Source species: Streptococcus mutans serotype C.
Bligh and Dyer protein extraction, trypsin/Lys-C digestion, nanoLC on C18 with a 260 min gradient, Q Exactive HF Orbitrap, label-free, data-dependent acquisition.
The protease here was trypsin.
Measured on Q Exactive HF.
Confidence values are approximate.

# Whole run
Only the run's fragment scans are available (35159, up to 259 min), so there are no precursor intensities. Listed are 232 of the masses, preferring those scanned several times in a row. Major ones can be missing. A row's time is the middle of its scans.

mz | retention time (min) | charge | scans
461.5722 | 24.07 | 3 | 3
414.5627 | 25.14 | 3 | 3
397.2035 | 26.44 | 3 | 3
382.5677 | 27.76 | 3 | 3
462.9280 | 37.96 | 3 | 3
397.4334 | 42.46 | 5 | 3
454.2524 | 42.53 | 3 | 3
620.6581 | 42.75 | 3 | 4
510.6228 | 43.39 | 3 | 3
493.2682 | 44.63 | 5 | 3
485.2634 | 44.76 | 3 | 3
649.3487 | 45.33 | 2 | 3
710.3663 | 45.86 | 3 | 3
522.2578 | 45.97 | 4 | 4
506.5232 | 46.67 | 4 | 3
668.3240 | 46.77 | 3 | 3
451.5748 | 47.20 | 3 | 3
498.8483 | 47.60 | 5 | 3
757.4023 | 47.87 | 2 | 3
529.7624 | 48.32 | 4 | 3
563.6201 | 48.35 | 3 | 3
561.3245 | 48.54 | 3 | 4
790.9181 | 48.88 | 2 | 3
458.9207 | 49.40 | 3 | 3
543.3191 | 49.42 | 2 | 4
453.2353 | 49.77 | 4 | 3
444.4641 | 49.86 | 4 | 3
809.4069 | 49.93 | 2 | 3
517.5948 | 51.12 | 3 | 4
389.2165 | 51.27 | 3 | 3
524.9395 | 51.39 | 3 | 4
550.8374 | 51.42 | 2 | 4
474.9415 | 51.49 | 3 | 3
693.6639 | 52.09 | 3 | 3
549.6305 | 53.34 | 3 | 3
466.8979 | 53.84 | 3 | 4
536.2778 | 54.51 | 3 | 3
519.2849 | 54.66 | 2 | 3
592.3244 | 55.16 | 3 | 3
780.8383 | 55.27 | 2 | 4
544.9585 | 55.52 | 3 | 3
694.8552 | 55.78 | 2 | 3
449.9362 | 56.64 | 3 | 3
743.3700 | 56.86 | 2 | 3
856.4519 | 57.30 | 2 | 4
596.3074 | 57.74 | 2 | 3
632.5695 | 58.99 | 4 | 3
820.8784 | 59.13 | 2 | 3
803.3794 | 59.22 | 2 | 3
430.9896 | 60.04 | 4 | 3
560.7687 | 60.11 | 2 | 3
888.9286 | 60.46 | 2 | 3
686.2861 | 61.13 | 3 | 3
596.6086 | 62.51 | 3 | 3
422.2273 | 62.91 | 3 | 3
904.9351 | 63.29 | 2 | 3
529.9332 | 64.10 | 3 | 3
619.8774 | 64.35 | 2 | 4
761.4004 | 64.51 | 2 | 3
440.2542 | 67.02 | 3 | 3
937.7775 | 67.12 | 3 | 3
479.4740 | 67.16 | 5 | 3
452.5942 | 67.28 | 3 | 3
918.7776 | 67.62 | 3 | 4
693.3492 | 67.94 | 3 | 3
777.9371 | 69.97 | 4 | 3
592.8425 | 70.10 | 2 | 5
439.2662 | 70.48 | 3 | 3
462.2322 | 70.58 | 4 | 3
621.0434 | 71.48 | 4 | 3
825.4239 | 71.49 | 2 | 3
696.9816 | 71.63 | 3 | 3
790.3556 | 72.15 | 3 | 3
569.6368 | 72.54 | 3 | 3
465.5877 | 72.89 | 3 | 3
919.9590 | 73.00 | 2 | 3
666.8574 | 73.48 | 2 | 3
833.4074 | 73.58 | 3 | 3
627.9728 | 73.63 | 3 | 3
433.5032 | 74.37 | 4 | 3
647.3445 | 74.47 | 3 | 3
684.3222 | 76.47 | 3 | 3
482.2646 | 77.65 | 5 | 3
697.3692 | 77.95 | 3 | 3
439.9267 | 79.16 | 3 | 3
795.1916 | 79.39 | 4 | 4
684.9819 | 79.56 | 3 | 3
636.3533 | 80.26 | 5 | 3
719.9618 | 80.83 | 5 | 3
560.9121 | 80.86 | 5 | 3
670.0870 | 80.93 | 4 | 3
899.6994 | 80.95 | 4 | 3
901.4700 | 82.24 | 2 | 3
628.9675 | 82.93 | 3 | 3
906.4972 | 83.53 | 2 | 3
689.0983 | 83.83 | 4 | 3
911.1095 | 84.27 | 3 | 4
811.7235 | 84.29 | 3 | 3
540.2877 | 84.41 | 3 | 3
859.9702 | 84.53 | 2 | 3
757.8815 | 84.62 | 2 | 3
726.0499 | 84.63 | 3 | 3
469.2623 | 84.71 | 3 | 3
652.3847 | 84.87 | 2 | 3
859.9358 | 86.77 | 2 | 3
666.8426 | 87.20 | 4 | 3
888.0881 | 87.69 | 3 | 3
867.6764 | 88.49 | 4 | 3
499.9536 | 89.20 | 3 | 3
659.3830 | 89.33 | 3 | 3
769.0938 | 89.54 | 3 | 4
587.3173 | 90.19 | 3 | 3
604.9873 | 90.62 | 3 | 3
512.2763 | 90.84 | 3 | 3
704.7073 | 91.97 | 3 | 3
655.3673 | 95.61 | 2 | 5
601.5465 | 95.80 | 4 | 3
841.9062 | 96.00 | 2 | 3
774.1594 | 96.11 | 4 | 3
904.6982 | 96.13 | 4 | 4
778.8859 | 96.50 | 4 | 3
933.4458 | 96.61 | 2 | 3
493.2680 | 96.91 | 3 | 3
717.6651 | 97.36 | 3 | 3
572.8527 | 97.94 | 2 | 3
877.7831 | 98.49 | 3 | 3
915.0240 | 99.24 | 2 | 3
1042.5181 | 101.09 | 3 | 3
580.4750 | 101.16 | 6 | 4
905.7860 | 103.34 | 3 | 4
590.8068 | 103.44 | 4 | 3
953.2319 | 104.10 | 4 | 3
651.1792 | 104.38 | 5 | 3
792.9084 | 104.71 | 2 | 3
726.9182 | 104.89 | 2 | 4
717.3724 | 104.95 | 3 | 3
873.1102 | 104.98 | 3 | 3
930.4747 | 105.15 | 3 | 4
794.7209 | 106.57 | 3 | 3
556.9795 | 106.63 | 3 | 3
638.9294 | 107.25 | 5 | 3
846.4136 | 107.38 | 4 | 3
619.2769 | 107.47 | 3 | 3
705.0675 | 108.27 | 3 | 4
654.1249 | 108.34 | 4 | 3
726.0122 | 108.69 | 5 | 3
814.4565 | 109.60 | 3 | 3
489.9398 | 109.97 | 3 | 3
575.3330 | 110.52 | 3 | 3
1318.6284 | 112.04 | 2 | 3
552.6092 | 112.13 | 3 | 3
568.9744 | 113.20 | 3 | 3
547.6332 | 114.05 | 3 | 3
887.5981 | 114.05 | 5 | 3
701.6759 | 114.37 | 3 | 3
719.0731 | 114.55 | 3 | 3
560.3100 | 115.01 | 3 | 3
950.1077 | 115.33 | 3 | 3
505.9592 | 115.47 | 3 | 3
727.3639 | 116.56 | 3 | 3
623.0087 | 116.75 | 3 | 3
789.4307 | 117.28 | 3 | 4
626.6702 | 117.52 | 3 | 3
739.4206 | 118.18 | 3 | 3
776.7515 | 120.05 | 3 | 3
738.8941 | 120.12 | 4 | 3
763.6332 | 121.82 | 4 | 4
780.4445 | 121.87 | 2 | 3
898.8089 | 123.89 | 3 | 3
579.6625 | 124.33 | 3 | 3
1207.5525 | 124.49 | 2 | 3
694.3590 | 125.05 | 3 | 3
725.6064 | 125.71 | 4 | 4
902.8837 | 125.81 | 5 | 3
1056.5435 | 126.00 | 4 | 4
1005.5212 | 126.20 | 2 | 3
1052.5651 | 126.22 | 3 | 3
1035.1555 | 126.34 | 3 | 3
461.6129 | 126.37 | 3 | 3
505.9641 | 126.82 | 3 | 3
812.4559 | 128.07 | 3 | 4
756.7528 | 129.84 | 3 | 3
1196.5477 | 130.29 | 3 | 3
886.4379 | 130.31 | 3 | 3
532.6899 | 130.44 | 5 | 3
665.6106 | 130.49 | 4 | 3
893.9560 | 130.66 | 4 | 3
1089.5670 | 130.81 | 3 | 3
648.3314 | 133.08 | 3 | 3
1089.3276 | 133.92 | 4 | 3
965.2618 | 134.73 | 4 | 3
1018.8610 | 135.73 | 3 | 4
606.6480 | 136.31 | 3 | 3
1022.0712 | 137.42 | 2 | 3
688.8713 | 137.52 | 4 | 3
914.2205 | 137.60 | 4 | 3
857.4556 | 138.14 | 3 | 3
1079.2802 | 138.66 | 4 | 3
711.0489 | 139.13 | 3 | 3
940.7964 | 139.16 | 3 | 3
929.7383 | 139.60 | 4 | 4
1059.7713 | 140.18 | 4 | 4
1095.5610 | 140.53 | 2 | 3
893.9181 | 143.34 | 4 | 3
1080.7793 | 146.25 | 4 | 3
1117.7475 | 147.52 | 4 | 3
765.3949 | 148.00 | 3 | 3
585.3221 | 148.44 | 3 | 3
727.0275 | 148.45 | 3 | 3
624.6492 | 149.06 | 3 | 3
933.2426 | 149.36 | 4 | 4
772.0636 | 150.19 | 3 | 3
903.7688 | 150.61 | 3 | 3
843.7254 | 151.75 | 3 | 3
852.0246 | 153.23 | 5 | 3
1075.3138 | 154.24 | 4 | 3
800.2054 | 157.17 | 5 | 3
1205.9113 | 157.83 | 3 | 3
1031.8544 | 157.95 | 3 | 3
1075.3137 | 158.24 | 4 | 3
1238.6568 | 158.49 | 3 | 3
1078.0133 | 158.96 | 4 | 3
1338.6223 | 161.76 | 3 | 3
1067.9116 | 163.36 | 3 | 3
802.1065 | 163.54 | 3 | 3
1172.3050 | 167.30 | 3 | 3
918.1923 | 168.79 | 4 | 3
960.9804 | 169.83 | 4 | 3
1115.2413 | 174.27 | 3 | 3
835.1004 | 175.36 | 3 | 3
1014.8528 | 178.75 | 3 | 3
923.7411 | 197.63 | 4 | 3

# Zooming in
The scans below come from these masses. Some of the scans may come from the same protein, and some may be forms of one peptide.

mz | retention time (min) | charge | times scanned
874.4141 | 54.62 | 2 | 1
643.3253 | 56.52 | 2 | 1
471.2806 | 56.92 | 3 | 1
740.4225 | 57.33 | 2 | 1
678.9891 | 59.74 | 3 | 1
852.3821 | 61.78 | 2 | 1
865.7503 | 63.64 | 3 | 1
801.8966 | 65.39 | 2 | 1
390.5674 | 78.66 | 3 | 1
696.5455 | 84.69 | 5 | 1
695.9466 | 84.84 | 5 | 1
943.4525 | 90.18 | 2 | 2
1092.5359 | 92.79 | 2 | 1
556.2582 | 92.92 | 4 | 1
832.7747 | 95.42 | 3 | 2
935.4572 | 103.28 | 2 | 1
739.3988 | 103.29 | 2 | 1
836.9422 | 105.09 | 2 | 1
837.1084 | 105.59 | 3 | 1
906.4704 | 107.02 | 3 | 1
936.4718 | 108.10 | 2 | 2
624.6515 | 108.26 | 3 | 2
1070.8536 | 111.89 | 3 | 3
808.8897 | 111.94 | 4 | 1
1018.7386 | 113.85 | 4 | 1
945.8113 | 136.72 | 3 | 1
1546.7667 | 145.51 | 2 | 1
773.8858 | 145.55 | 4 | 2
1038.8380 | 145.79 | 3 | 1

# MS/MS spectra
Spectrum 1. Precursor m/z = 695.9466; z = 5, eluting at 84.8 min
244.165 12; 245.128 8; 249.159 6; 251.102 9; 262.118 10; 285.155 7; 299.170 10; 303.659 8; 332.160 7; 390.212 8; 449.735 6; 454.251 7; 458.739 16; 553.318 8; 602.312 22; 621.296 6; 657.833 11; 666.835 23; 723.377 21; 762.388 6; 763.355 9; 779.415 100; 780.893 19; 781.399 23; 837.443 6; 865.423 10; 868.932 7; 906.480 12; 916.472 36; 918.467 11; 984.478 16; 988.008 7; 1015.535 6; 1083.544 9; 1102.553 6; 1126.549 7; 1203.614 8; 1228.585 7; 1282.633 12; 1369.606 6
Fragment ions:
  454.251 y4
  553.318 y5 +V
  779.415 y7 +PE
  390.212 y7 2+
  916.472 y8 +H
  458.739 y8 2+
  1015.535 y9 +V
  1203.614 y11 +TS
  602.312 y11 2+
  666.835 y12 2+ +E
  723.377 y13 2+ +L
  780.893 y14 2+ +D
  299.170 b3 +AQV
  1282.633 b11
  762.388 y7-NH3
  449.735 y8-H2O 2+
  657.833 y12-H2O 2+
  245.128 int(PF)
  251.102 int(SY)
  262.118 int(FN)
  781.399 y14 2+ isotope
Hits:
- AQVSYLSYDRVPFFNQDLETSVHPEVAHAR, fairly confident

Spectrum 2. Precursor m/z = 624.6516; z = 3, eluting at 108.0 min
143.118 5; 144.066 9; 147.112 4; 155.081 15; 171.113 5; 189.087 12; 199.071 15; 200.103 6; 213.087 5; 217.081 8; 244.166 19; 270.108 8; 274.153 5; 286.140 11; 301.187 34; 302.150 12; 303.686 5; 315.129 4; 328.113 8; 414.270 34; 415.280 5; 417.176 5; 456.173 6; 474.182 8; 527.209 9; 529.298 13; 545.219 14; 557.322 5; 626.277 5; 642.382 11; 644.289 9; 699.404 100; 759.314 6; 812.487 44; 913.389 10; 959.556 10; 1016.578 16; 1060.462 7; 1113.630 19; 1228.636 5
Fragment ions:
  147.112 y1 +K
  244.166 y2 +P
  301.187 y3 +G
  414.270 y4 +I
  529.298 y5 +D
  642.382 y6 +L
  699.404 y7 +G
  812.487 y8 +L
  959.556 y9 +F
  1016.578 y10 +G
  1113.630 y11 +P
  557.322 y11 2+
  217.081 b2 +DT
  474.182 b5 +EGA
  545.219 b6 +A
  644.289 b7 +V
  759.314 b8 +D
  913.389 b10 +PG
  1060.462 b11 +F
  199.071 b2-H2O
  328.113 b3-H2O
  456.173 b5-H2O
  527.209 b6-H2O
  626.277 b7-H2O
  189.087 a2
  143.118 int(AV-CO)
  155.081 int(PG)
  171.113 int(AV)
  200.103 int(GAA)
  213.087 int(DP)
  270.108 int(DPG)
  286.140 int(AVD)
  302.150 int(PGF)
  417.176 int(DPGF)
Hits:
- DTEGAAVDPGFLGLDIGPK, confident

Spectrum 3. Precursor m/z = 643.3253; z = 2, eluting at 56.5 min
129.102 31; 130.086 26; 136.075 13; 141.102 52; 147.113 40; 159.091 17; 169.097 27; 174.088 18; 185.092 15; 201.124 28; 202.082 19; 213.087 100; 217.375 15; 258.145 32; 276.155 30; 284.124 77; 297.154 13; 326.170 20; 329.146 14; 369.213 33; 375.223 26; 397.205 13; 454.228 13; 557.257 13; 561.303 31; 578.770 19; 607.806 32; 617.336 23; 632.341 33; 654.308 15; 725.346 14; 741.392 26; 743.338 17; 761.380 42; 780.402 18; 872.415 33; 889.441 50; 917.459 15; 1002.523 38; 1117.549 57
Fragment ions:
  147.113 y1 +K
  276.155 y2 +E
  375.223 y3 +V
  561.303 y4 +W
  632.341 y5 +A
  761.380 y6 +E
  889.441 y7 +Q
  1002.523 y8 +I
  1117.549 y9 +D
  607.806 y10 2+ +P
  169.097 b2 +AP
  284.124 b3 +D
  397.205 b4 +I
  654.308 b6 +QE
  725.346 b7 +A
  129.102 y1-H2O
  130.086 y1-NH3
  258.145 y2-H2O
  872.415 y7-NH3
  141.102 a2
  369.213 a4
  185.092 int(PD-CO)
  213.087 int(PD)
  326.170 int(PDI)
  329.146 int(QEA)
  454.228 int(PDIQ)
  159.091 Imm-W
Hits:
- APDIQEAWVEK, confident

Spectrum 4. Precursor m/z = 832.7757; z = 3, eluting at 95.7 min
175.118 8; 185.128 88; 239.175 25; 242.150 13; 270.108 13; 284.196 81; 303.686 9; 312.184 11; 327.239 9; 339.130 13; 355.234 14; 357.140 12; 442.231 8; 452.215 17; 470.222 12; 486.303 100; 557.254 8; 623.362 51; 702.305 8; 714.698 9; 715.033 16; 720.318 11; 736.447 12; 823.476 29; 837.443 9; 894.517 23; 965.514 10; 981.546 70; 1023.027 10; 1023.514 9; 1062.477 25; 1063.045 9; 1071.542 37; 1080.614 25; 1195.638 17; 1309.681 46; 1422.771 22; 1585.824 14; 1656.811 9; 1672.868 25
Fragment ions: nothing assigned
Hits: unknown

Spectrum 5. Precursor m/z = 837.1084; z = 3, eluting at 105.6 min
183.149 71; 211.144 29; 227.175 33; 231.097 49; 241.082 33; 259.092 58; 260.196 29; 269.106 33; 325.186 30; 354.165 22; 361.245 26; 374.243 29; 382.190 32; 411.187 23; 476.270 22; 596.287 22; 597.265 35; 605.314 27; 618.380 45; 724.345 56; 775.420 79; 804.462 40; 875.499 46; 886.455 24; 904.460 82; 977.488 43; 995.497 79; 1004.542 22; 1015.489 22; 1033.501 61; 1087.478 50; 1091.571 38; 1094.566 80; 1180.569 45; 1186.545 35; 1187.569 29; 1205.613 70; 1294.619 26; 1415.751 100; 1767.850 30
Fragment ions:
  260.196 y2 +LK
  618.380 y6
  804.462 y7 +W
  875.499 y8 +A
  1004.542 y9 +E
  1091.571 y10 +S
  1205.613 y11 +N
  1415.751 y13 +PI
  269.106 b2 +MH
  382.190 b3 +L
  596.287 b5 +VD
  724.345 b6 +Q
  995.497 b9 +LTG
  1094.566 b10 +V
  354.165 b6-NH3 2+
  977.488 b9-H2O
  183.149 int(PI-CO)
  211.144 int(PI)
  227.175 int(IL)
  325.186 int(PIN)
Hits:
- MHLVDQLTGVPINSEAWSTGILK, confident
Likely also present: EELGWKPQFTNFEEGLEDTIK (3+), giving b2 259.092, y3 361.245, y4 476.270, y5 605.314, y7 775.420, y8 904.460, y9 1033.501, y10 1180.569, y11 1294.619, y15 1767.850

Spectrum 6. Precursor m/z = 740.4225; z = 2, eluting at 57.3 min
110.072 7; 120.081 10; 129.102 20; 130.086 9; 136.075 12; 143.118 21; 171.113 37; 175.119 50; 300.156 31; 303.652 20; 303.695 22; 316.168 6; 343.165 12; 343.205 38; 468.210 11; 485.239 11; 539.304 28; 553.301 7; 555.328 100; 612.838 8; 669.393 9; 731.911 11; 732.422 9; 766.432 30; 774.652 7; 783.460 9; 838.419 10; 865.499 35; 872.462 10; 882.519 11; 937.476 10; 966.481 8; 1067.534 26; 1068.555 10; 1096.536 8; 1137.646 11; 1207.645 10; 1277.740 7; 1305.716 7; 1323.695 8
Fragment ions:
  175.119 y1 +R
  343.205 y3 +PA
  783.460 y7
  882.519 y8 +V
  555.328 y10 2+ +NI
  612.838 y11 2+ +D
  669.393 y12 2+ +I
  485.239 b5
  1137.646 b11
  1305.716 b13 +PA
  539.304 y5-NH3
  766.432 y7-NH3
  865.499 y8-NH3
  1207.645 y11-NH3
  468.210 b5-NH3
  731.911 precursor-NH3 2+
  143.118 int(LG-CO)
  171.113 int(LG)
  300.156 int(AID)
Hits:
- AAIDNIVNLGRPAR, confident

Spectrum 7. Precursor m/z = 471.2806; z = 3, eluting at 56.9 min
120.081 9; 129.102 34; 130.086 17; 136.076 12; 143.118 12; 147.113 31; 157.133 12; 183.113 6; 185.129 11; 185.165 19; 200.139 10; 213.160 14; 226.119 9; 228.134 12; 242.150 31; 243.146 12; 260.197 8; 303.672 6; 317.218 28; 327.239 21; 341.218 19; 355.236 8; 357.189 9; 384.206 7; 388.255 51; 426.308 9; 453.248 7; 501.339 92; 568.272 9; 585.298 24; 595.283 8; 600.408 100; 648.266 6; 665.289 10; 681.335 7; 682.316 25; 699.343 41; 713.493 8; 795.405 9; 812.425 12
Fragment ions:
  147.113 y1 +K
  260.197 y2 +I
  317.218 y3 +G
  388.255 y4 +A
  501.339 y5 +L
  600.408 y6 +V
  713.493 y7 +I
  243.146 b2 +NK
  357.189 b3 +N
  585.298 b5 +LD
  699.343 b6 +N
  812.425 b7 +I
  129.102 y1-H2O
  130.086 y1-NH3
  226.119 b2-NH3
  453.248 b4-NH3
  568.272 b5-NH3
  681.335 b6-H2O
  682.316 b6-NH3
  795.405 b7-NH3
  157.133 int(LA-CO)
  185.129 int(LA)
  185.165 int(IV-CO)
  200.139 int(NL-CO)
  213.160 int(IV)
  228.134 int(NL)
  242.150 int(LAG)
  341.218 int(VLAG)
  355.236 int(LAGI)
Hits:
- NKNLDNIVLAGIK, confident

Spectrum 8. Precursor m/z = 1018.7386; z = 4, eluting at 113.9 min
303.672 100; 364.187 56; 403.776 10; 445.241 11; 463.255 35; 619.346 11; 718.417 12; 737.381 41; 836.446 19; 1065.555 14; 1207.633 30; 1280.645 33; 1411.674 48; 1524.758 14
Fragment ions:
  737.381 y7
  836.446 y8 +V
  1065.555 y10 +TQ
  1280.645 y12 +TN
  1411.674 y13 +M
  1524.758 y14 +I
  364.187 b3 +SYL
  463.255 b4 +V
  619.346 b6 +VG
  718.417 b7 +V
  445.241 b4-H2O
Hits:
- SYLVVGVYEDPNAGTATYGTTSGGNAIMTNTQVASEFGVK with an M+2 precursor, leaning
- SYLVVGVYEDPN(+0.98)AGTATYGTTSGGNAIMTNTQVASEFGVK with an M+1 precursor, doubtful
- SYLVVGVYEDPNAGTATYGTTSGGN(+0.98)AIMTNTQVASEFGVK with an M+1 precursor, doubtful

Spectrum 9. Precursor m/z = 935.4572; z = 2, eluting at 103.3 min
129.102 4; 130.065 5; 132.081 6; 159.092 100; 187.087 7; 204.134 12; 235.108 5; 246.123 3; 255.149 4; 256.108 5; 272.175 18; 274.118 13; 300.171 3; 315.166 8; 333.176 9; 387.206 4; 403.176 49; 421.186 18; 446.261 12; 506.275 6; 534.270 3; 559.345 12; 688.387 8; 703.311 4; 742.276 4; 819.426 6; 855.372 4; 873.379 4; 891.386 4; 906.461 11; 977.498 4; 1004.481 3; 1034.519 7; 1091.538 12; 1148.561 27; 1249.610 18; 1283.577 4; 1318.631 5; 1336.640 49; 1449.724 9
Fragment ions:
  204.134 y2 +GK
  333.176 y3 +E
  446.261 y4 +L
  559.345 y5 +L
  688.387 y6 +E
  819.426 y7 +M
  906.461 y8 +S
  977.498 y9 +A
  1034.519 y10 +G
  1091.538 y11 +G
  1148.561 y12 +G
  1249.610 y13 +T
  1336.640 y14 +S
  1449.724 y15 +I
  235.108 b2 +FS
  421.186 b3 +W
  534.270 b4 +I
  129.102 y1-H2O
  315.166 y3-H2O
  1318.631 y14-H2O
  403.176 b3-H2O
  506.275 a4
  246.123 int(SW-CO)
  256.108 int(SW-H2O)
  272.175 int(WI-CO)
  274.118 int(SW)
  300.171 int(WI)
  159.092 Imm-W
Hits:
- FSWISTGGGASMELLEGK, confident

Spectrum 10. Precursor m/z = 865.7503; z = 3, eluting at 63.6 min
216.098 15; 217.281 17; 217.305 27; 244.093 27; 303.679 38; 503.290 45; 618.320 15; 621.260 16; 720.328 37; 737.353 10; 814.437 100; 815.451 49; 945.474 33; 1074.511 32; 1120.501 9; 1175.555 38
Fragment ions:
  503.290 y4
  618.320 y5 +D
  814.437 y7 +PV
  945.474 y8 +M
  1074.511 y9 +E
  1175.555 y10 +T
  621.260 b5
  720.328 b6 +V
  216.098 int(NT)
  244.093 int(EN)
Hits:
- SFRDDVKVEENTTEMPVDITNR, fairly confident

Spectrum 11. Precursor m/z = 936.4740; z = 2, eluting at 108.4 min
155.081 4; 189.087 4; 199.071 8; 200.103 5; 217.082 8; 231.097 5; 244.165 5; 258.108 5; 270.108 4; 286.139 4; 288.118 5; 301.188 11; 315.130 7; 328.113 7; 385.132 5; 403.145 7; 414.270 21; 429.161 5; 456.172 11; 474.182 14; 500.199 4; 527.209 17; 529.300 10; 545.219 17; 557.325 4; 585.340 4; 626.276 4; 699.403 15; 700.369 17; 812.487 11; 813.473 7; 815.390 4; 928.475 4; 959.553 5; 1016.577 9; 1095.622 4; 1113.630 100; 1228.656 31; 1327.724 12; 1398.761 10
The same neutral mass as scan 2, at another charge and at about the same time. The peaks in common include scan 2's y3, y4, y5, y7, y8, y9, y10 and y11.
Fragment ions:
  244.165 y2 +PK
  301.188 y3 +G
  414.270 y4 +I
  529.300 y5 +D
  699.403 y7 +GL
  812.487 y8 +L
  959.553 y9 +F
  1016.577 y10 +G
  1113.630 y11 +P
  1228.656 y12 +D
  1327.724 y13 +V
  1398.761 y14 +A
  217.082 b2 +DT
  403.145 b4 +EG
  474.182 b5 +A
  545.219 b6 +A
  1095.622 y11-H2O
  199.071 b2-H2O
  328.113 b3-H2O
  385.132 b4-H2O
  456.172 b5-H2O
  527.209 b6-H2O
  626.276 b7-H2O
  189.087 a2
  155.081 int(PG)
  200.103 int(GAA)
  231.097 int(TE)
  258.108 int(EGA)
  270.108 int(DPG)
  286.139 int(AVD)
  288.118 int(TEG)
  585.340 int(PGFLGL)
Hits:
- DTEGAAVDPGFLGLDIGPK, confident

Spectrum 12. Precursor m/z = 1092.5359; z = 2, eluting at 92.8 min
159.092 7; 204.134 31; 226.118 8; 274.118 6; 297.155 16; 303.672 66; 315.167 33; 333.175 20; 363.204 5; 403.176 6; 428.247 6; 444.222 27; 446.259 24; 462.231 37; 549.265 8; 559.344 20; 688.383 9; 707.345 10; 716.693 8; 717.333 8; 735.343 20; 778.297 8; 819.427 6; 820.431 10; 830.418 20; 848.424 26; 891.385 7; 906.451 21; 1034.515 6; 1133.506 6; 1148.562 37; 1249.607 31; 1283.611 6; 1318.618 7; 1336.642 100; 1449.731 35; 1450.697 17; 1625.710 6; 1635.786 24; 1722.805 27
Against scan 9, this peptide measures about 314.16 Da heavier. The peaks in common include that scan's y6, y7, y8, y10, y12, y13, y14 and y15. Moved by the same mass: that scan's b2 to 549.265 (b5 here), b3 to 735.343 (b6 here), b4 to 848.424 (b7 here).
Fragment ions:
  204.134 y2 +GK
  333.175 y3 +E
  446.259 y4 +L
  559.344 y5 +L
  688.383 y6 +E
  819.427 y7 +M
  906.451 y8 +S
  1034.515 y10 +GA
  1148.562 y12 +GG
  1249.607 y13 +T
  1336.642 y14 +S
  1449.731 y15 +I
  1635.786 y16 +W
  1722.805 y17 +S
  315.167 b3 +ADK
  462.231 b4 +F
  549.265 b5 +S
  735.343 b6 +W
  848.424 b7 +I
  1625.710 b16
  428.247 y4-H2O
  1318.618 y14-H2O
  297.155 b3-H2O
  444.222 b4-H2O
  717.333 b6-H2O
  830.418 b7-H2O
  1133.506 b11-NH3
  707.345 a6
  820.431 a7
  274.118 int(SW)
  363.204 int(KFS)
  159.092 Imm-W
Hits:
- ADKFSWISTGGGASMELLEGK, confident

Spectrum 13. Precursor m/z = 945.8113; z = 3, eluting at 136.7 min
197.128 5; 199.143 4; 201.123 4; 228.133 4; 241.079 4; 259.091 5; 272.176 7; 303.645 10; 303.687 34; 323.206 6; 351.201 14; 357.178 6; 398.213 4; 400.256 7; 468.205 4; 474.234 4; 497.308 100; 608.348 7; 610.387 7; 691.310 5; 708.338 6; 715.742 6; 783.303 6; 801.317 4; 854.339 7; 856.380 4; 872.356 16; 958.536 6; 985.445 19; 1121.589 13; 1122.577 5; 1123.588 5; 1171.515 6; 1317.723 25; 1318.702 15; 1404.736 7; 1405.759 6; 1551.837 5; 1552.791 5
Fragment ions:
  400.256 y4
  497.308 y5 +P
  610.387 y6 +I
  958.536 y9 +NYA
  1121.589 y10 +Y
  1317.723 y12 +PV
  1404.736 y13 +S
  1551.837 y14 +F
  259.091 b2 +EE
  801.317 b7
  872.356 b8 +A
  985.445 b9 +I
  1171.515 b10 +W
  241.079 b2-H2O
  468.205 b4-H2O
  783.303 b7-H2O
  854.339 b8-H2O
  197.128 int(PV)
  228.133 int(VQ)
  351.201 int(PGPV)
  357.178 int(EVQ)
  474.234 int(PVYN)
Hits:
- EEVQEADAIWIFSPVYNYAIPGPVK, confident

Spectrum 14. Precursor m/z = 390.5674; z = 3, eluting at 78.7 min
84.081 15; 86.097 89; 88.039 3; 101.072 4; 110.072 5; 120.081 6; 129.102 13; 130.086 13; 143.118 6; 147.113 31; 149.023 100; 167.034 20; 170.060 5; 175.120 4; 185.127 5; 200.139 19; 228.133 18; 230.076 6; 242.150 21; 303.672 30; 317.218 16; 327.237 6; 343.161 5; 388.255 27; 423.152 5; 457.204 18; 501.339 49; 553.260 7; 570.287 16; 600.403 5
Relative to scan 7, this peptide measures about 242.14 Da lighter. The peaks in common include scan 7's y1, y3, y4, y5 and y6. Shifted by that mass: scan 7's b5 to 343.161 (b3 here), b6 to 457.204 (b4 here), b7 to 570.287 (b5 here).
Fragment ions:
  147.113 y1 +K
  317.218 y3 +GI
  388.255 y4 +A
  501.339 y5 +L
  600.403 y6 +V
  228.133 b2 +NL
  343.161 b3 +D
  457.204 b4 +N
  570.287 b5 +I
  129.102 y1-H2O
  130.086 y1-NH3
  553.260 b5-NH3
  200.139 a2
  185.127 int(LA)
  230.076 int(DN)
  242.150 int(LAG)
  84.081 Imm-K-NH3
  86.097 Imm-L/I
  88.039 Imm-D
Hits:
- NLDNIVLAGIK, confident

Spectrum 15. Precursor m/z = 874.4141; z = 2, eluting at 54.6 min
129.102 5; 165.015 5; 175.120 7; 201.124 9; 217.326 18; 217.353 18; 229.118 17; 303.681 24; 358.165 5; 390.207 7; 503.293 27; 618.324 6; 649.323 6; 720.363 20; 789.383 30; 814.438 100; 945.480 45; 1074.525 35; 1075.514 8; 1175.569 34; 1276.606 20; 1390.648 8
Relative to scan 10, this peptide measures about 847.42 Da lighter. The peaks in common include scan 10's y4, y5, y7, y8, y9 and y10.
Fragment ions:
  175.120 y1 +R
  390.207 y3 +TN
  503.293 y4 +I
  618.324 y5 +D
  814.438 y7 +PV
  945.480 y8 +M
  1074.525 y9 +E
  1175.569 y10 +T
  1276.606 y11 +T
  1390.648 y12 +N
  229.118 b2 +VE
  358.165 b3 +E
  201.124 a2
Hits:
- VEENTTEMPVDITNR, confident

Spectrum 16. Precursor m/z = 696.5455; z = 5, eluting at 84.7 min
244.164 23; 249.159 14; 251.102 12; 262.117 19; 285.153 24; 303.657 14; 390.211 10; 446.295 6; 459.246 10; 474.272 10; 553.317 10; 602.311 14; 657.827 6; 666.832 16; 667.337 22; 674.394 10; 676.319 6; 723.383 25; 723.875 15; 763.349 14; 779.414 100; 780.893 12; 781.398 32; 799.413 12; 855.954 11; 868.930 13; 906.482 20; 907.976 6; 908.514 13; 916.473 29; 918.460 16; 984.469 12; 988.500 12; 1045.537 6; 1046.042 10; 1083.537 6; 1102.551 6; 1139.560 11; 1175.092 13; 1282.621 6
Fragment ions:
  553.317 y5
  779.414 y7 +PE
  390.211 y7 2+
  916.473 y8 +H
  602.311 y11 2+ +TSV
  666.832 y12 2+ +E
  723.383 y13 2+ +L
  780.893 y14 2+ +D
  1282.621 b11
  657.827 y12-H2O 2+
  667.337 y12 2+ isotope
  781.398 y14 2+ isotope
Hits:
- AQVSYLSYDRVPFFNQDLETSVHPEVAHAR with an M+3 precursor, tentative
- AQVSYLSYDRVPFFN(+0.98)QDLETSVHPEVAHAR with an M+2 precursor, doubtful
- AQ(+0.98)VSYLSYDRVPFFNQDLETSVHPEVAHAR with an M+2 precursor, doubtful
- AQVSYLSYDRVPFFNQ(+0.98)DLETSVHPEVAHAR with an M+2 precursor, doubtful

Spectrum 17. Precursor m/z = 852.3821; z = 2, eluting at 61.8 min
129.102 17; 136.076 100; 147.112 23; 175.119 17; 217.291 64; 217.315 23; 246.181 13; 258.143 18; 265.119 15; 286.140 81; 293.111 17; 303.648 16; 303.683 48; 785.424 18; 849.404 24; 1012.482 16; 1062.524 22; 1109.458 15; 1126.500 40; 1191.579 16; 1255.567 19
Fragment ions:
  147.112 y1 +K
  246.181 y2 +V
  849.404 y7
  1012.482 y8 +Y
  1126.500 y9 +N
  1255.567 y10 +E
  286.140 b3 +DGL
  129.102 y1-H2O
  1062.524 y9-CH4SO
  258.143 a3
  265.119 int(YE-CO)
  293.111 int(YE)
  136.076 Imm-Y
Hits:
- DGLYENYNM(+15.99)DNIVK, confident

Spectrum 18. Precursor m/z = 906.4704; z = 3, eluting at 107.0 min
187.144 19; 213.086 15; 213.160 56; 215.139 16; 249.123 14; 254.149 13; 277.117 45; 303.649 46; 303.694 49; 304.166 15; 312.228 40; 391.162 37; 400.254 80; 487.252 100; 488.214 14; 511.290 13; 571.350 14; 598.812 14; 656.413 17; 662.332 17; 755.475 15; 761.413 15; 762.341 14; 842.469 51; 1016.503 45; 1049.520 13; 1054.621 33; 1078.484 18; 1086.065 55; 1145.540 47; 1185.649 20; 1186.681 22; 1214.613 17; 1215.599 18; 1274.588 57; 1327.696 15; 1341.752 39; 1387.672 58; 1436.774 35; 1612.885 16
Fragment ions:
  400.254 y4
  656.413 y6 +KQ
  755.475 y7 +V
  1054.621 y10 +DAI
  1185.649 y11 +M
  1341.752 y13 +GV
  1612.885 y16 +GTI
  842.469 y17 2+ +A
  1086.065 y21 2+
  304.166 b3 +GVF
  511.290 y5-NH3
  254.149 int(PGV)
  391.162 int(FEN)
  488.214 int(FENP)
Hits:
- GVFENPDFQAGTIGVMDAIVKQPGVK, fairly confident

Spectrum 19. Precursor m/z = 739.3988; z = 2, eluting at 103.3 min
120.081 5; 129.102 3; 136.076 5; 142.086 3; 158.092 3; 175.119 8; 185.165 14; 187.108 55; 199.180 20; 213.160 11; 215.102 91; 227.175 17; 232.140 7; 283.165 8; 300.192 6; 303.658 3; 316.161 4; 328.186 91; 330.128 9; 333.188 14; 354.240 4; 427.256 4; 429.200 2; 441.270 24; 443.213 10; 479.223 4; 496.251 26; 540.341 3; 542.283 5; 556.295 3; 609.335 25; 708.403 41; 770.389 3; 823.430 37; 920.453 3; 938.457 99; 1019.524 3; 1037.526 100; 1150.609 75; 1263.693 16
Fragment ions:
  175.119 y1 +R
  232.140 y2 +G
  333.188 y3 +T
  496.251 y4 +Y
  609.335 y5 +L
  708.403 y6 +V
  823.430 y7 +D
  938.457 y8 +D
  1037.526 y9 +V
  1150.609 y10 +L
  1263.693 y11 +I
  215.102 b2 +DV
  328.186 b3 +I
  441.270 b4 +L
  540.341 b5 +V
  770.389 b7 +DD
  158.092 y1-NH3
  316.161 y3-NH3
  479.223 y4-NH3
  920.453 y8-H2O
  1019.524 y9-H2O
  187.108 a2
  300.192 a3
  185.165 int(VI-CO)
  199.180 int(IL-CO)
  213.160 int(VI)
  227.175 int(IL)
  330.128 int(VDD)
  429.200 int(VDDV)
  443.213 int(LVDD)
  136.076 Imm-Y
Hits:
- DVILVDDVLYTGR, confident

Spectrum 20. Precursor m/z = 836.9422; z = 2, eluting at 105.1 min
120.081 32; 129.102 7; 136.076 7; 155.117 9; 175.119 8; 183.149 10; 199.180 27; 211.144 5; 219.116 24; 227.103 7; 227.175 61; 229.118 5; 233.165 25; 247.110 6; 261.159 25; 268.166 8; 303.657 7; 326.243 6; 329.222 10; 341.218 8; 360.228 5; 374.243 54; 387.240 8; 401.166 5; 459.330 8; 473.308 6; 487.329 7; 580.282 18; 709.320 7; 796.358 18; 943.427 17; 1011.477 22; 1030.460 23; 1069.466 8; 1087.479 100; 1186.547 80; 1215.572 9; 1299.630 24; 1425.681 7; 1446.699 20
Fragment ions:
  175.119 y1 +R
  580.282 y5
  709.320 y6 +E
  796.358 y7 +S
  943.427 y8 +F
  1030.460 y9 +S
  1087.479 y10 +G
  1186.547 y11 +V
  1299.630 y12 +I
  1446.699 y13 +F
  227.175 b2 +IL
  374.243 b3 +F
  487.329 b4 +I
  1069.466 y10-H2O
  199.180 a2
  459.330 a4
  233.165 int(LF-CO)
  261.159 int(LF)
  360.228 int(FIV)
  473.308 int(LFIV)
  120.081 Imm-F
Hits:
- ILFIVGSFSEGSFNR, confident

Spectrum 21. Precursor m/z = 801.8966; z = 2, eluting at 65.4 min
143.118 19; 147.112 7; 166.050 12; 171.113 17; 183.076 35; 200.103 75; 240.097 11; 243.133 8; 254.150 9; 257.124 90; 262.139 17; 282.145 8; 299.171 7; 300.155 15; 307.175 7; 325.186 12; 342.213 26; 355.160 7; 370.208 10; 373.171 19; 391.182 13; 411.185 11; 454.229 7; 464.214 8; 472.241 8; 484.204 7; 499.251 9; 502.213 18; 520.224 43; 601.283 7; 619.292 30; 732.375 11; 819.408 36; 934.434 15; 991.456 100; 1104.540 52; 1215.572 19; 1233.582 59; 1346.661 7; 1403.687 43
Fragment ions:
  147.112 y1 +K
  262.139 y2 +D
  391.182 y3 +E
  520.224 y4 +E
  619.292 y5 +V
  732.375 y6 +L
  819.408 y7 +S
  934.434 y8 +D
  991.456 y9 +G
  1104.540 y10 +I
  1233.582 y11 +E
  1346.661 y12 +I
  1403.687 y13 +G
  200.103 b2 +AQ
  257.124 b3 +G
  370.208 b4 +I
  499.251 b5 +E
  373.171 y3-H2O
  502.213 y4-H2O
  601.283 y5-H2O
  1215.572 y11-H2O
  183.076 b2-NH3
  240.097 b3-NH3
  342.213 a4
  143.118 int(GI-CO)
  171.113 int(GI)
  243.133 int(IE)
  282.145 int(GIE-H2O)
  299.171 int(QGI)
  300.155 int(GIE)
Hits:
- AQGIEIGDSLVEEDK, confident

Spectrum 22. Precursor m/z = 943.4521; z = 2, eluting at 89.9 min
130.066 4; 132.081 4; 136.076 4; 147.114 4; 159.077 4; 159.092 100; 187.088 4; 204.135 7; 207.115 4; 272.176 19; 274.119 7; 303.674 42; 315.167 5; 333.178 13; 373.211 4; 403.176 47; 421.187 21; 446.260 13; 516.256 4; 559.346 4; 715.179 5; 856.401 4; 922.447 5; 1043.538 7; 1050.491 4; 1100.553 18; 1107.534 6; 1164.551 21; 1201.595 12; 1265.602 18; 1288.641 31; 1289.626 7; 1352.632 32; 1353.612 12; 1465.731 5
Compared with scan 9, the neutral mass is about 15.99 Da heavier. Recurring here: that scan's b3, y2, y3, y4 and y5. Moved by the same mass: that scan's y8 to 922.447, y11 to 1107.534, y12 to 1164.551, y13 to 1265.602, y14 to 1352.632.
Fragment ions:
  147.114 y1 +K
  204.135 y2 +G
  333.178 y3 +E
  446.260 y4 +L
  559.346 y5 +L
  922.447 y8 +SM(+15.99)E
  1107.534 y11 +GGA
  1164.551 y12 +G
  1265.602 y13 +T
  1352.632 y14 +S
  1465.731 y15 +I
  421.187 b3 +FSW
  315.167 y3-H2O
  1043.538 y11-CH4SO
  1100.553 y12-CH4SO
  1288.641 y14-CH4SO
  403.176 b3-H2O
  516.256 b4-H2O
  207.115 a2
  159.077 int(TG)
  274.119 int(SW)
  159.092 Imm-W
Hits:
- FSWISTGGGASM(+15.99)ELLEGK, confident

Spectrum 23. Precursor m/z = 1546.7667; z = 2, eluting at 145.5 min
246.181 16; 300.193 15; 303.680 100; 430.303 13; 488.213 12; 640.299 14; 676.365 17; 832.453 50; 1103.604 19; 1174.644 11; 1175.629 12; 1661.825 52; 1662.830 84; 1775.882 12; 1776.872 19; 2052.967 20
Fragment ions:
  246.181 y2 +VK
  430.303 y4 +AI
  676.365 y6 +MD
  832.453 y8 +GV
  1103.604 y11 +GTI
  1174.644 y12 +A
  1661.825 y16
  1775.882 y17 +N
  300.193 b3 +TVV
  640.299 b6-NH3
  488.213 int(FENP)
  1662.830 y16 isotope
  1776.872 y17 isotope
Hits:
- TVVWNGPMGVFENPDFQAGTIGVMDAIVK, fairly confident

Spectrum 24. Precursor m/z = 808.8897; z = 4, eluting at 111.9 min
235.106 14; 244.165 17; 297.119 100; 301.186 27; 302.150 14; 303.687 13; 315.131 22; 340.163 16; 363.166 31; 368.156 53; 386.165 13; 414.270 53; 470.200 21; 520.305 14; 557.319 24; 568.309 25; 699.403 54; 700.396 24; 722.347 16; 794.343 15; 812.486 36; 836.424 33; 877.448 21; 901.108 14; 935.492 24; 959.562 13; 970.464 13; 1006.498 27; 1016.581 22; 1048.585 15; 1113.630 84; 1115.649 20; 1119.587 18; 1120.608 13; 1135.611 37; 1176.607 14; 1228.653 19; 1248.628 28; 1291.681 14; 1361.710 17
Fragment ions:
  244.165 y2 +PK
  301.186 y3 +G
  414.270 y4 +I
  699.403 y7 +GLD
  812.486 y8 +L
  959.562 y9 +F
  1016.581 y10 +G
  1113.630 y11 +P
  557.319 y11 2+
  1228.653 y12 +D
  315.131 b3 +EAN
  386.165 b4 +A
  297.119 b3-H2O
  368.156 b4-H2O
  302.150 int(PGF)
Hits:
- EANAFADYTEVKDTEGAAVDPGFLGLDIGPK plus a sodium ion in place of a proton (+21.982 Da), site not determined, tentative

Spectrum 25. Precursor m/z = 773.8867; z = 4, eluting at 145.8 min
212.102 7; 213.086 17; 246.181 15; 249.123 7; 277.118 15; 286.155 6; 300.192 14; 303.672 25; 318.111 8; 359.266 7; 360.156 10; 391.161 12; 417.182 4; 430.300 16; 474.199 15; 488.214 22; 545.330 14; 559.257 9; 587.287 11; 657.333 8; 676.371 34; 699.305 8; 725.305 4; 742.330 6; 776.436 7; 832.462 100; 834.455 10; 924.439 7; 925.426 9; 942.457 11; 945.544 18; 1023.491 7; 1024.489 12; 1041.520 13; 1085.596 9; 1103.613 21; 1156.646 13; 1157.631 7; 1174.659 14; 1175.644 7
The same neutral mass as scan 23, at another charge and at about the same time. Shared peaks include scan 23's b3, y2, y4, y6, y8, y11 and y12.
Fragment ions:
  246.181 y2 +VK
  359.266 y3 +I
  430.300 y4 +A
  545.330 y5 +D
  676.371 y6 +M
  832.462 y8 +GV
  945.544 y9 +I
  1103.613 y11 +GT
  1174.659 y12 +A
  300.192 b3 +TVV
  657.333 b6 +WNG
  942.457 b9 +PMG
  1041.520 b10 +V
  1085.596 y11-H2O
  1156.646 y12-H2O
  1157.631 y12-NH3
  924.439 b9-H2O
  925.426 b9-NH3
  1024.489 b10-NH3
  212.102 int(NP)
  213.086 int(PD)
  249.123 int(FE-CO)
  277.118 int(FE)
  286.155 int(VW)
  318.111 int(MDA)
  360.156 int(PDF)
  391.161 int(FEN)
  417.182 int(VMDA)
  474.199 int(NPDF)
  488.214 int(FENP)
Hits:
- TVVWNGPMGVFENPDFQAGTIGVMDAIVK, fairly confident

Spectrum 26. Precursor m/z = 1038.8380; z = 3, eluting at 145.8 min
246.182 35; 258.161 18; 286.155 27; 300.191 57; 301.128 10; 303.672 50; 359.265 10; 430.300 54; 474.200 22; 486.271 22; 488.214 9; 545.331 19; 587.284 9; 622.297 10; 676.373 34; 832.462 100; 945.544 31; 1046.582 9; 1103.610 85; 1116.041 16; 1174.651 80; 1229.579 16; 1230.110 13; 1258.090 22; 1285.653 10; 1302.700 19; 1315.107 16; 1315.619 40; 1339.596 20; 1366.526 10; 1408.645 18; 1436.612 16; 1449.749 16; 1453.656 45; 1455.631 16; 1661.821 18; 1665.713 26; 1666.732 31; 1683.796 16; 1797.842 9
Compared with scan 23, the neutral mass is about 21.97 Da heavier. The peaks in common include that scan's b3, y2, y4, y6, y8, y11 and y12.
Fragment ions:
  246.182 y2 +VK
  359.265 y3 +I
  430.300 y4 +A
  545.331 y5 +D
  676.373 y6 +M
  832.462 y8 +GV
  945.544 y9 +I
  1046.582 y10 +T
  1103.610 y11 +G
  1174.651 y12 +A
  1302.700 y13 +Q
  1449.749 y14 +F
  1229.579 y23 2+
  1258.090 y24 2+ +G
  1315.107 y25 2+ +N
  300.191 b3 +TVV
  486.271 b4 +W
  1339.596 b12
  1453.656 b13 +N
  1665.713 b15 +PD
  1436.612 b13-NH3
  258.161 int(VW-CO)
  286.155 int(VW)
  301.128 int(WN)
  474.200 int(NPDF)
  488.214 int(PDFQ)
  1315.619 y25 2+ isotope
Hits:
- TVVWNGPMGVFENPDFQAGTIGVMDAIVK with a sodium ion in place of a proton (+21.982 Da) (unlocalised), fairly confident

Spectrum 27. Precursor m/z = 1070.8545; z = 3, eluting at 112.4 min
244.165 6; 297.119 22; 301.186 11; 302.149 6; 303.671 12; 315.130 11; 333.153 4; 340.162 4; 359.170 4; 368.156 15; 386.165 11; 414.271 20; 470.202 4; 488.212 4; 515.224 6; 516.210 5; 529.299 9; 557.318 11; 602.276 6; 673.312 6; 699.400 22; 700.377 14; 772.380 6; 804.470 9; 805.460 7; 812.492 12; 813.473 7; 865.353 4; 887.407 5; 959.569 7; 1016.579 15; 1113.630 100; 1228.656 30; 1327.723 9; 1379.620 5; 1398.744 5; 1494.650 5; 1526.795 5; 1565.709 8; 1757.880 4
Compared with scan 11, this peptide measures about 1338.61 Da heavier. Recurring here: that scan's y5, y7, y8, y10, y11, y12, y13 and y14.
Fragment ions:
  244.165 y2 +PK
  301.186 y3 +G
  414.271 y4 +I
  529.299 y5 +D
  699.400 y7 +GL
  812.492 y8 +L
  1016.579 y10 +GF
  1113.630 y11 +P
  557.318 y11 2+
  1228.656 y12 +D
  1327.723 y13 +V
  1398.744 y14 +A
  315.130 b3 +EAN
  386.165 b4 +A
  297.119 b3-H2O
  368.156 b4-H2O
  515.224 b5-H2O
  516.210 b5-NH3
  302.149 int(PGF)
  333.153 int(NAF)
Hits:
- EANAFADYTEVKDTEGAAVDPGFLGLDIGPK, confident

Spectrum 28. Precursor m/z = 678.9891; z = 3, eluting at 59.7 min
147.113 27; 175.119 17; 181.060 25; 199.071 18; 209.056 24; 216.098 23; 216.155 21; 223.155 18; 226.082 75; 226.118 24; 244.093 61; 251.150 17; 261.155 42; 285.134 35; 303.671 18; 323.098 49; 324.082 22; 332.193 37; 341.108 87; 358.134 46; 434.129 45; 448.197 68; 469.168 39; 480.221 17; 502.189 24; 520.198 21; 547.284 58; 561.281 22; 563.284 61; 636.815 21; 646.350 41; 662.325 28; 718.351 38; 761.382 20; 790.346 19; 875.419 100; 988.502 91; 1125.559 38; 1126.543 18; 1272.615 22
Fragment ions:
  147.113 y1 +K
  261.155 y2 +N
  332.193 y3 +A
  547.284 y5 +SQ
  646.350 y6 +V
  761.382 y7 +D
  875.419 y8 +N
  988.502 y9 +I
  1125.559 y10 +H
  563.284 y10 2+
  1272.615 y11 +F
  636.815 y11 2+
  718.351 y12 2+ +Y
  244.093 b2 +EN
  226.082 b2-H2O
  341.108 b3-H2O
  469.168 b4-H2O
  216.098 a2
  223.155 int(HI-CO)
  251.150 int(HI)
  285.134 int(FH)
  358.134 int(NDQ)
  448.197 int(YFH)
  480.221 int(HIND)
  561.281 int(IYFH)
Hits:
- ENDQIYFHINDVSQANK, confident

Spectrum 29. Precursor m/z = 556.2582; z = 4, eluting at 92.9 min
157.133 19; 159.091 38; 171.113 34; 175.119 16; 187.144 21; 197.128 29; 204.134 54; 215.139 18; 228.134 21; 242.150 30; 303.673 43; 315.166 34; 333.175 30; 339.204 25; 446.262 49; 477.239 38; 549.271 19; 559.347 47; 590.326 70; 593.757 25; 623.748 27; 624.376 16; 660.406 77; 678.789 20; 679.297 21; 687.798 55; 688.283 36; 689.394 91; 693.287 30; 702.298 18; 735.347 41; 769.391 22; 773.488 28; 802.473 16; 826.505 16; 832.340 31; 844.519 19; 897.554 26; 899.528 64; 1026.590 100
Fragment ions:
  204.134 y2 +GK
  333.175 y3 +E
  446.262 y4 +L
  559.347 y5 +L
  593.757 y12 2+
  687.798 y14 2+ +ST
  315.166 b3 +ADK
  549.271 b5 +FS
  735.347 b6 +W
  832.340 b16 2+
  678.789 y14-H2O 2+
  159.091 Imm-W
Hits:
- ADKFSWISTGGGASMELLEGK, carrying a calcium ion in place of two protons (+37.947 Da) at an undetermined site, tentative

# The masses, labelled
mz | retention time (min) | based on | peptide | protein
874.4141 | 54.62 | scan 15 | VEENTTEMPVDITNR | pyrR
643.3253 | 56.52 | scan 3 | APDIQEAWVEK | ABC transporter permease (A0AAX1K4F8)
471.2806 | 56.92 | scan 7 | NKNLDNIVLAGIK | pyrR
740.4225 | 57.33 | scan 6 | AAIDNIVNLGRPAR | pyrR
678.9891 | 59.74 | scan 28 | ENDQIYFHINDVSQANK | ABC transporter permease (A0AAX1K4F8)
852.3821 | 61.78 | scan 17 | DGLYENYNM(+15.99)DNIVK | ABC transporter permease (A0AAX1K4F8)
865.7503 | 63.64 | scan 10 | SFRDDVKVEENTTEMPVDITNR | pyrR
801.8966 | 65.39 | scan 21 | AQGIEIGDSLVEEDK | pgk
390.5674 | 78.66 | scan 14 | NLDNIVLAGIK | pyrR
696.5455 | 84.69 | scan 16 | AQVSYLSYDRVPFFNQDLETSVHPEVAHAR with an M+3 precursor (uncertain) | NADPH-dependent FMN reductase-like domain-containing protein (Q8DWD8)
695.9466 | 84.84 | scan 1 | AQVSYLSYDRVPFFNQDLETSVHPEVAHAR | NADPH-dependent FMN reductase-like domain-containing protein (Q8DWD8)
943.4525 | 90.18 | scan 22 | FSWISTGGGASM(+15.99)ELLEGK | pgk
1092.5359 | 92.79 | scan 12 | ADKFSWISTGGGASMELLEGK | pgk
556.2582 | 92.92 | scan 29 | ADKFSWISTGGGASMELLEGK + a calcium ion in place of two protons (+37.947 Da) (site open) (only a guess) | pgk, if the peptide is right
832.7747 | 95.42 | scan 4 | unassigned | -
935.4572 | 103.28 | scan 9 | FSWISTGGGASMELLEGK | pgk
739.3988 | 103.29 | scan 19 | DVILVDDVLYTGR | pyrR
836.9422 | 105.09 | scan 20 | ILFIVGSFSEGSFNR | NADPH-dependent FMN reductase-like domain-containing protein (Q8DWD8)
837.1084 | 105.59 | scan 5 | MHLVDQLTGVPINSEAWSTGILK | NADPH-dependent FMN reductase-like domain-containing protein (Q8DWD8)
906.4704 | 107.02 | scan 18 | GVFENPDFQAGTIGVMDAIVKQPGVK | pgk
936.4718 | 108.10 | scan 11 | DTEGAAVDPGFLGLDIGPK | pgk
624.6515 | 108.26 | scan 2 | DTEGAAVDPGFLGLDIGPK | pgk
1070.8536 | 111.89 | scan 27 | EANAFADYTEVKDTEGAAVDPGFLGLDIGPK | pgk
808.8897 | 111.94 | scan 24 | EANAFADYTEVKDTEGAAVDPGFLGLDIGPK with a sodium ion in place of a proton (+21.982 Da) (unlocalised) (only a guess) | pgk, if the peptide is right
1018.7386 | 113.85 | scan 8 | SYLVVGVYEDPNAGTATYGTTSGGNAIMTNTQVASEFGVK with an M+2 precursor (uncertain) | ABC transporter permease (A0AAX1K4F8)
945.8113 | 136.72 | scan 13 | EEVQEADAIWIFSPVYNYAIPGPVK | NADPH-dependent FMN reductase-like domain-containing protein (Q8DWD8)
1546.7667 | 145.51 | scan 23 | TVVWNGPMGVFENPDFQAGTIGVMDAIVK | pgk
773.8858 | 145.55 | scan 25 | TVVWNGPMGVFENPDFQAGTIGVMDAIVK | pgk
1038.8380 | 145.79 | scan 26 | TVVWNGPMGVFENPDFQAGTIGVMDAIVK plus a sodium ion in place of a proton (+21.982 Da), site not determined | pgk

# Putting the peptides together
- Scans 1, 5, 13, 16 and 20: 4 peptides of NADPH-dependent FMN reductase-like domain-containing protein (SMU_125, Q8DWD8). These scans cover residues 5-19, 33-87 and 140-162 of its 184 residues.
- Scans 2, 9, 11, 12, 18, 21, 22, 23, 25, 26 and 27: 7 peptides of Phosphoglycerate kinase (pgk, Q8DVV2). These scans cover residues 235-249, 272-302, 316-349 and 367-387 of its 398 residues. Scans 24 and 29 may belong here too.
- Scans 3, 8, 17 and 28: 4 peptides of ABC transporter permease (IGS65_003815, A0AAX1K4F8). These scans cover residues 86-96, 190-246 and 263-276 of its 414 residues.
- Scans 6, 7, 10, 14, 15 and 19: 6 peptides of Bifunctional protein PyrR (pyrR, Q8DUP7). These scans cover residues 27-39, 70-104 and 108-121 of its 176 residues.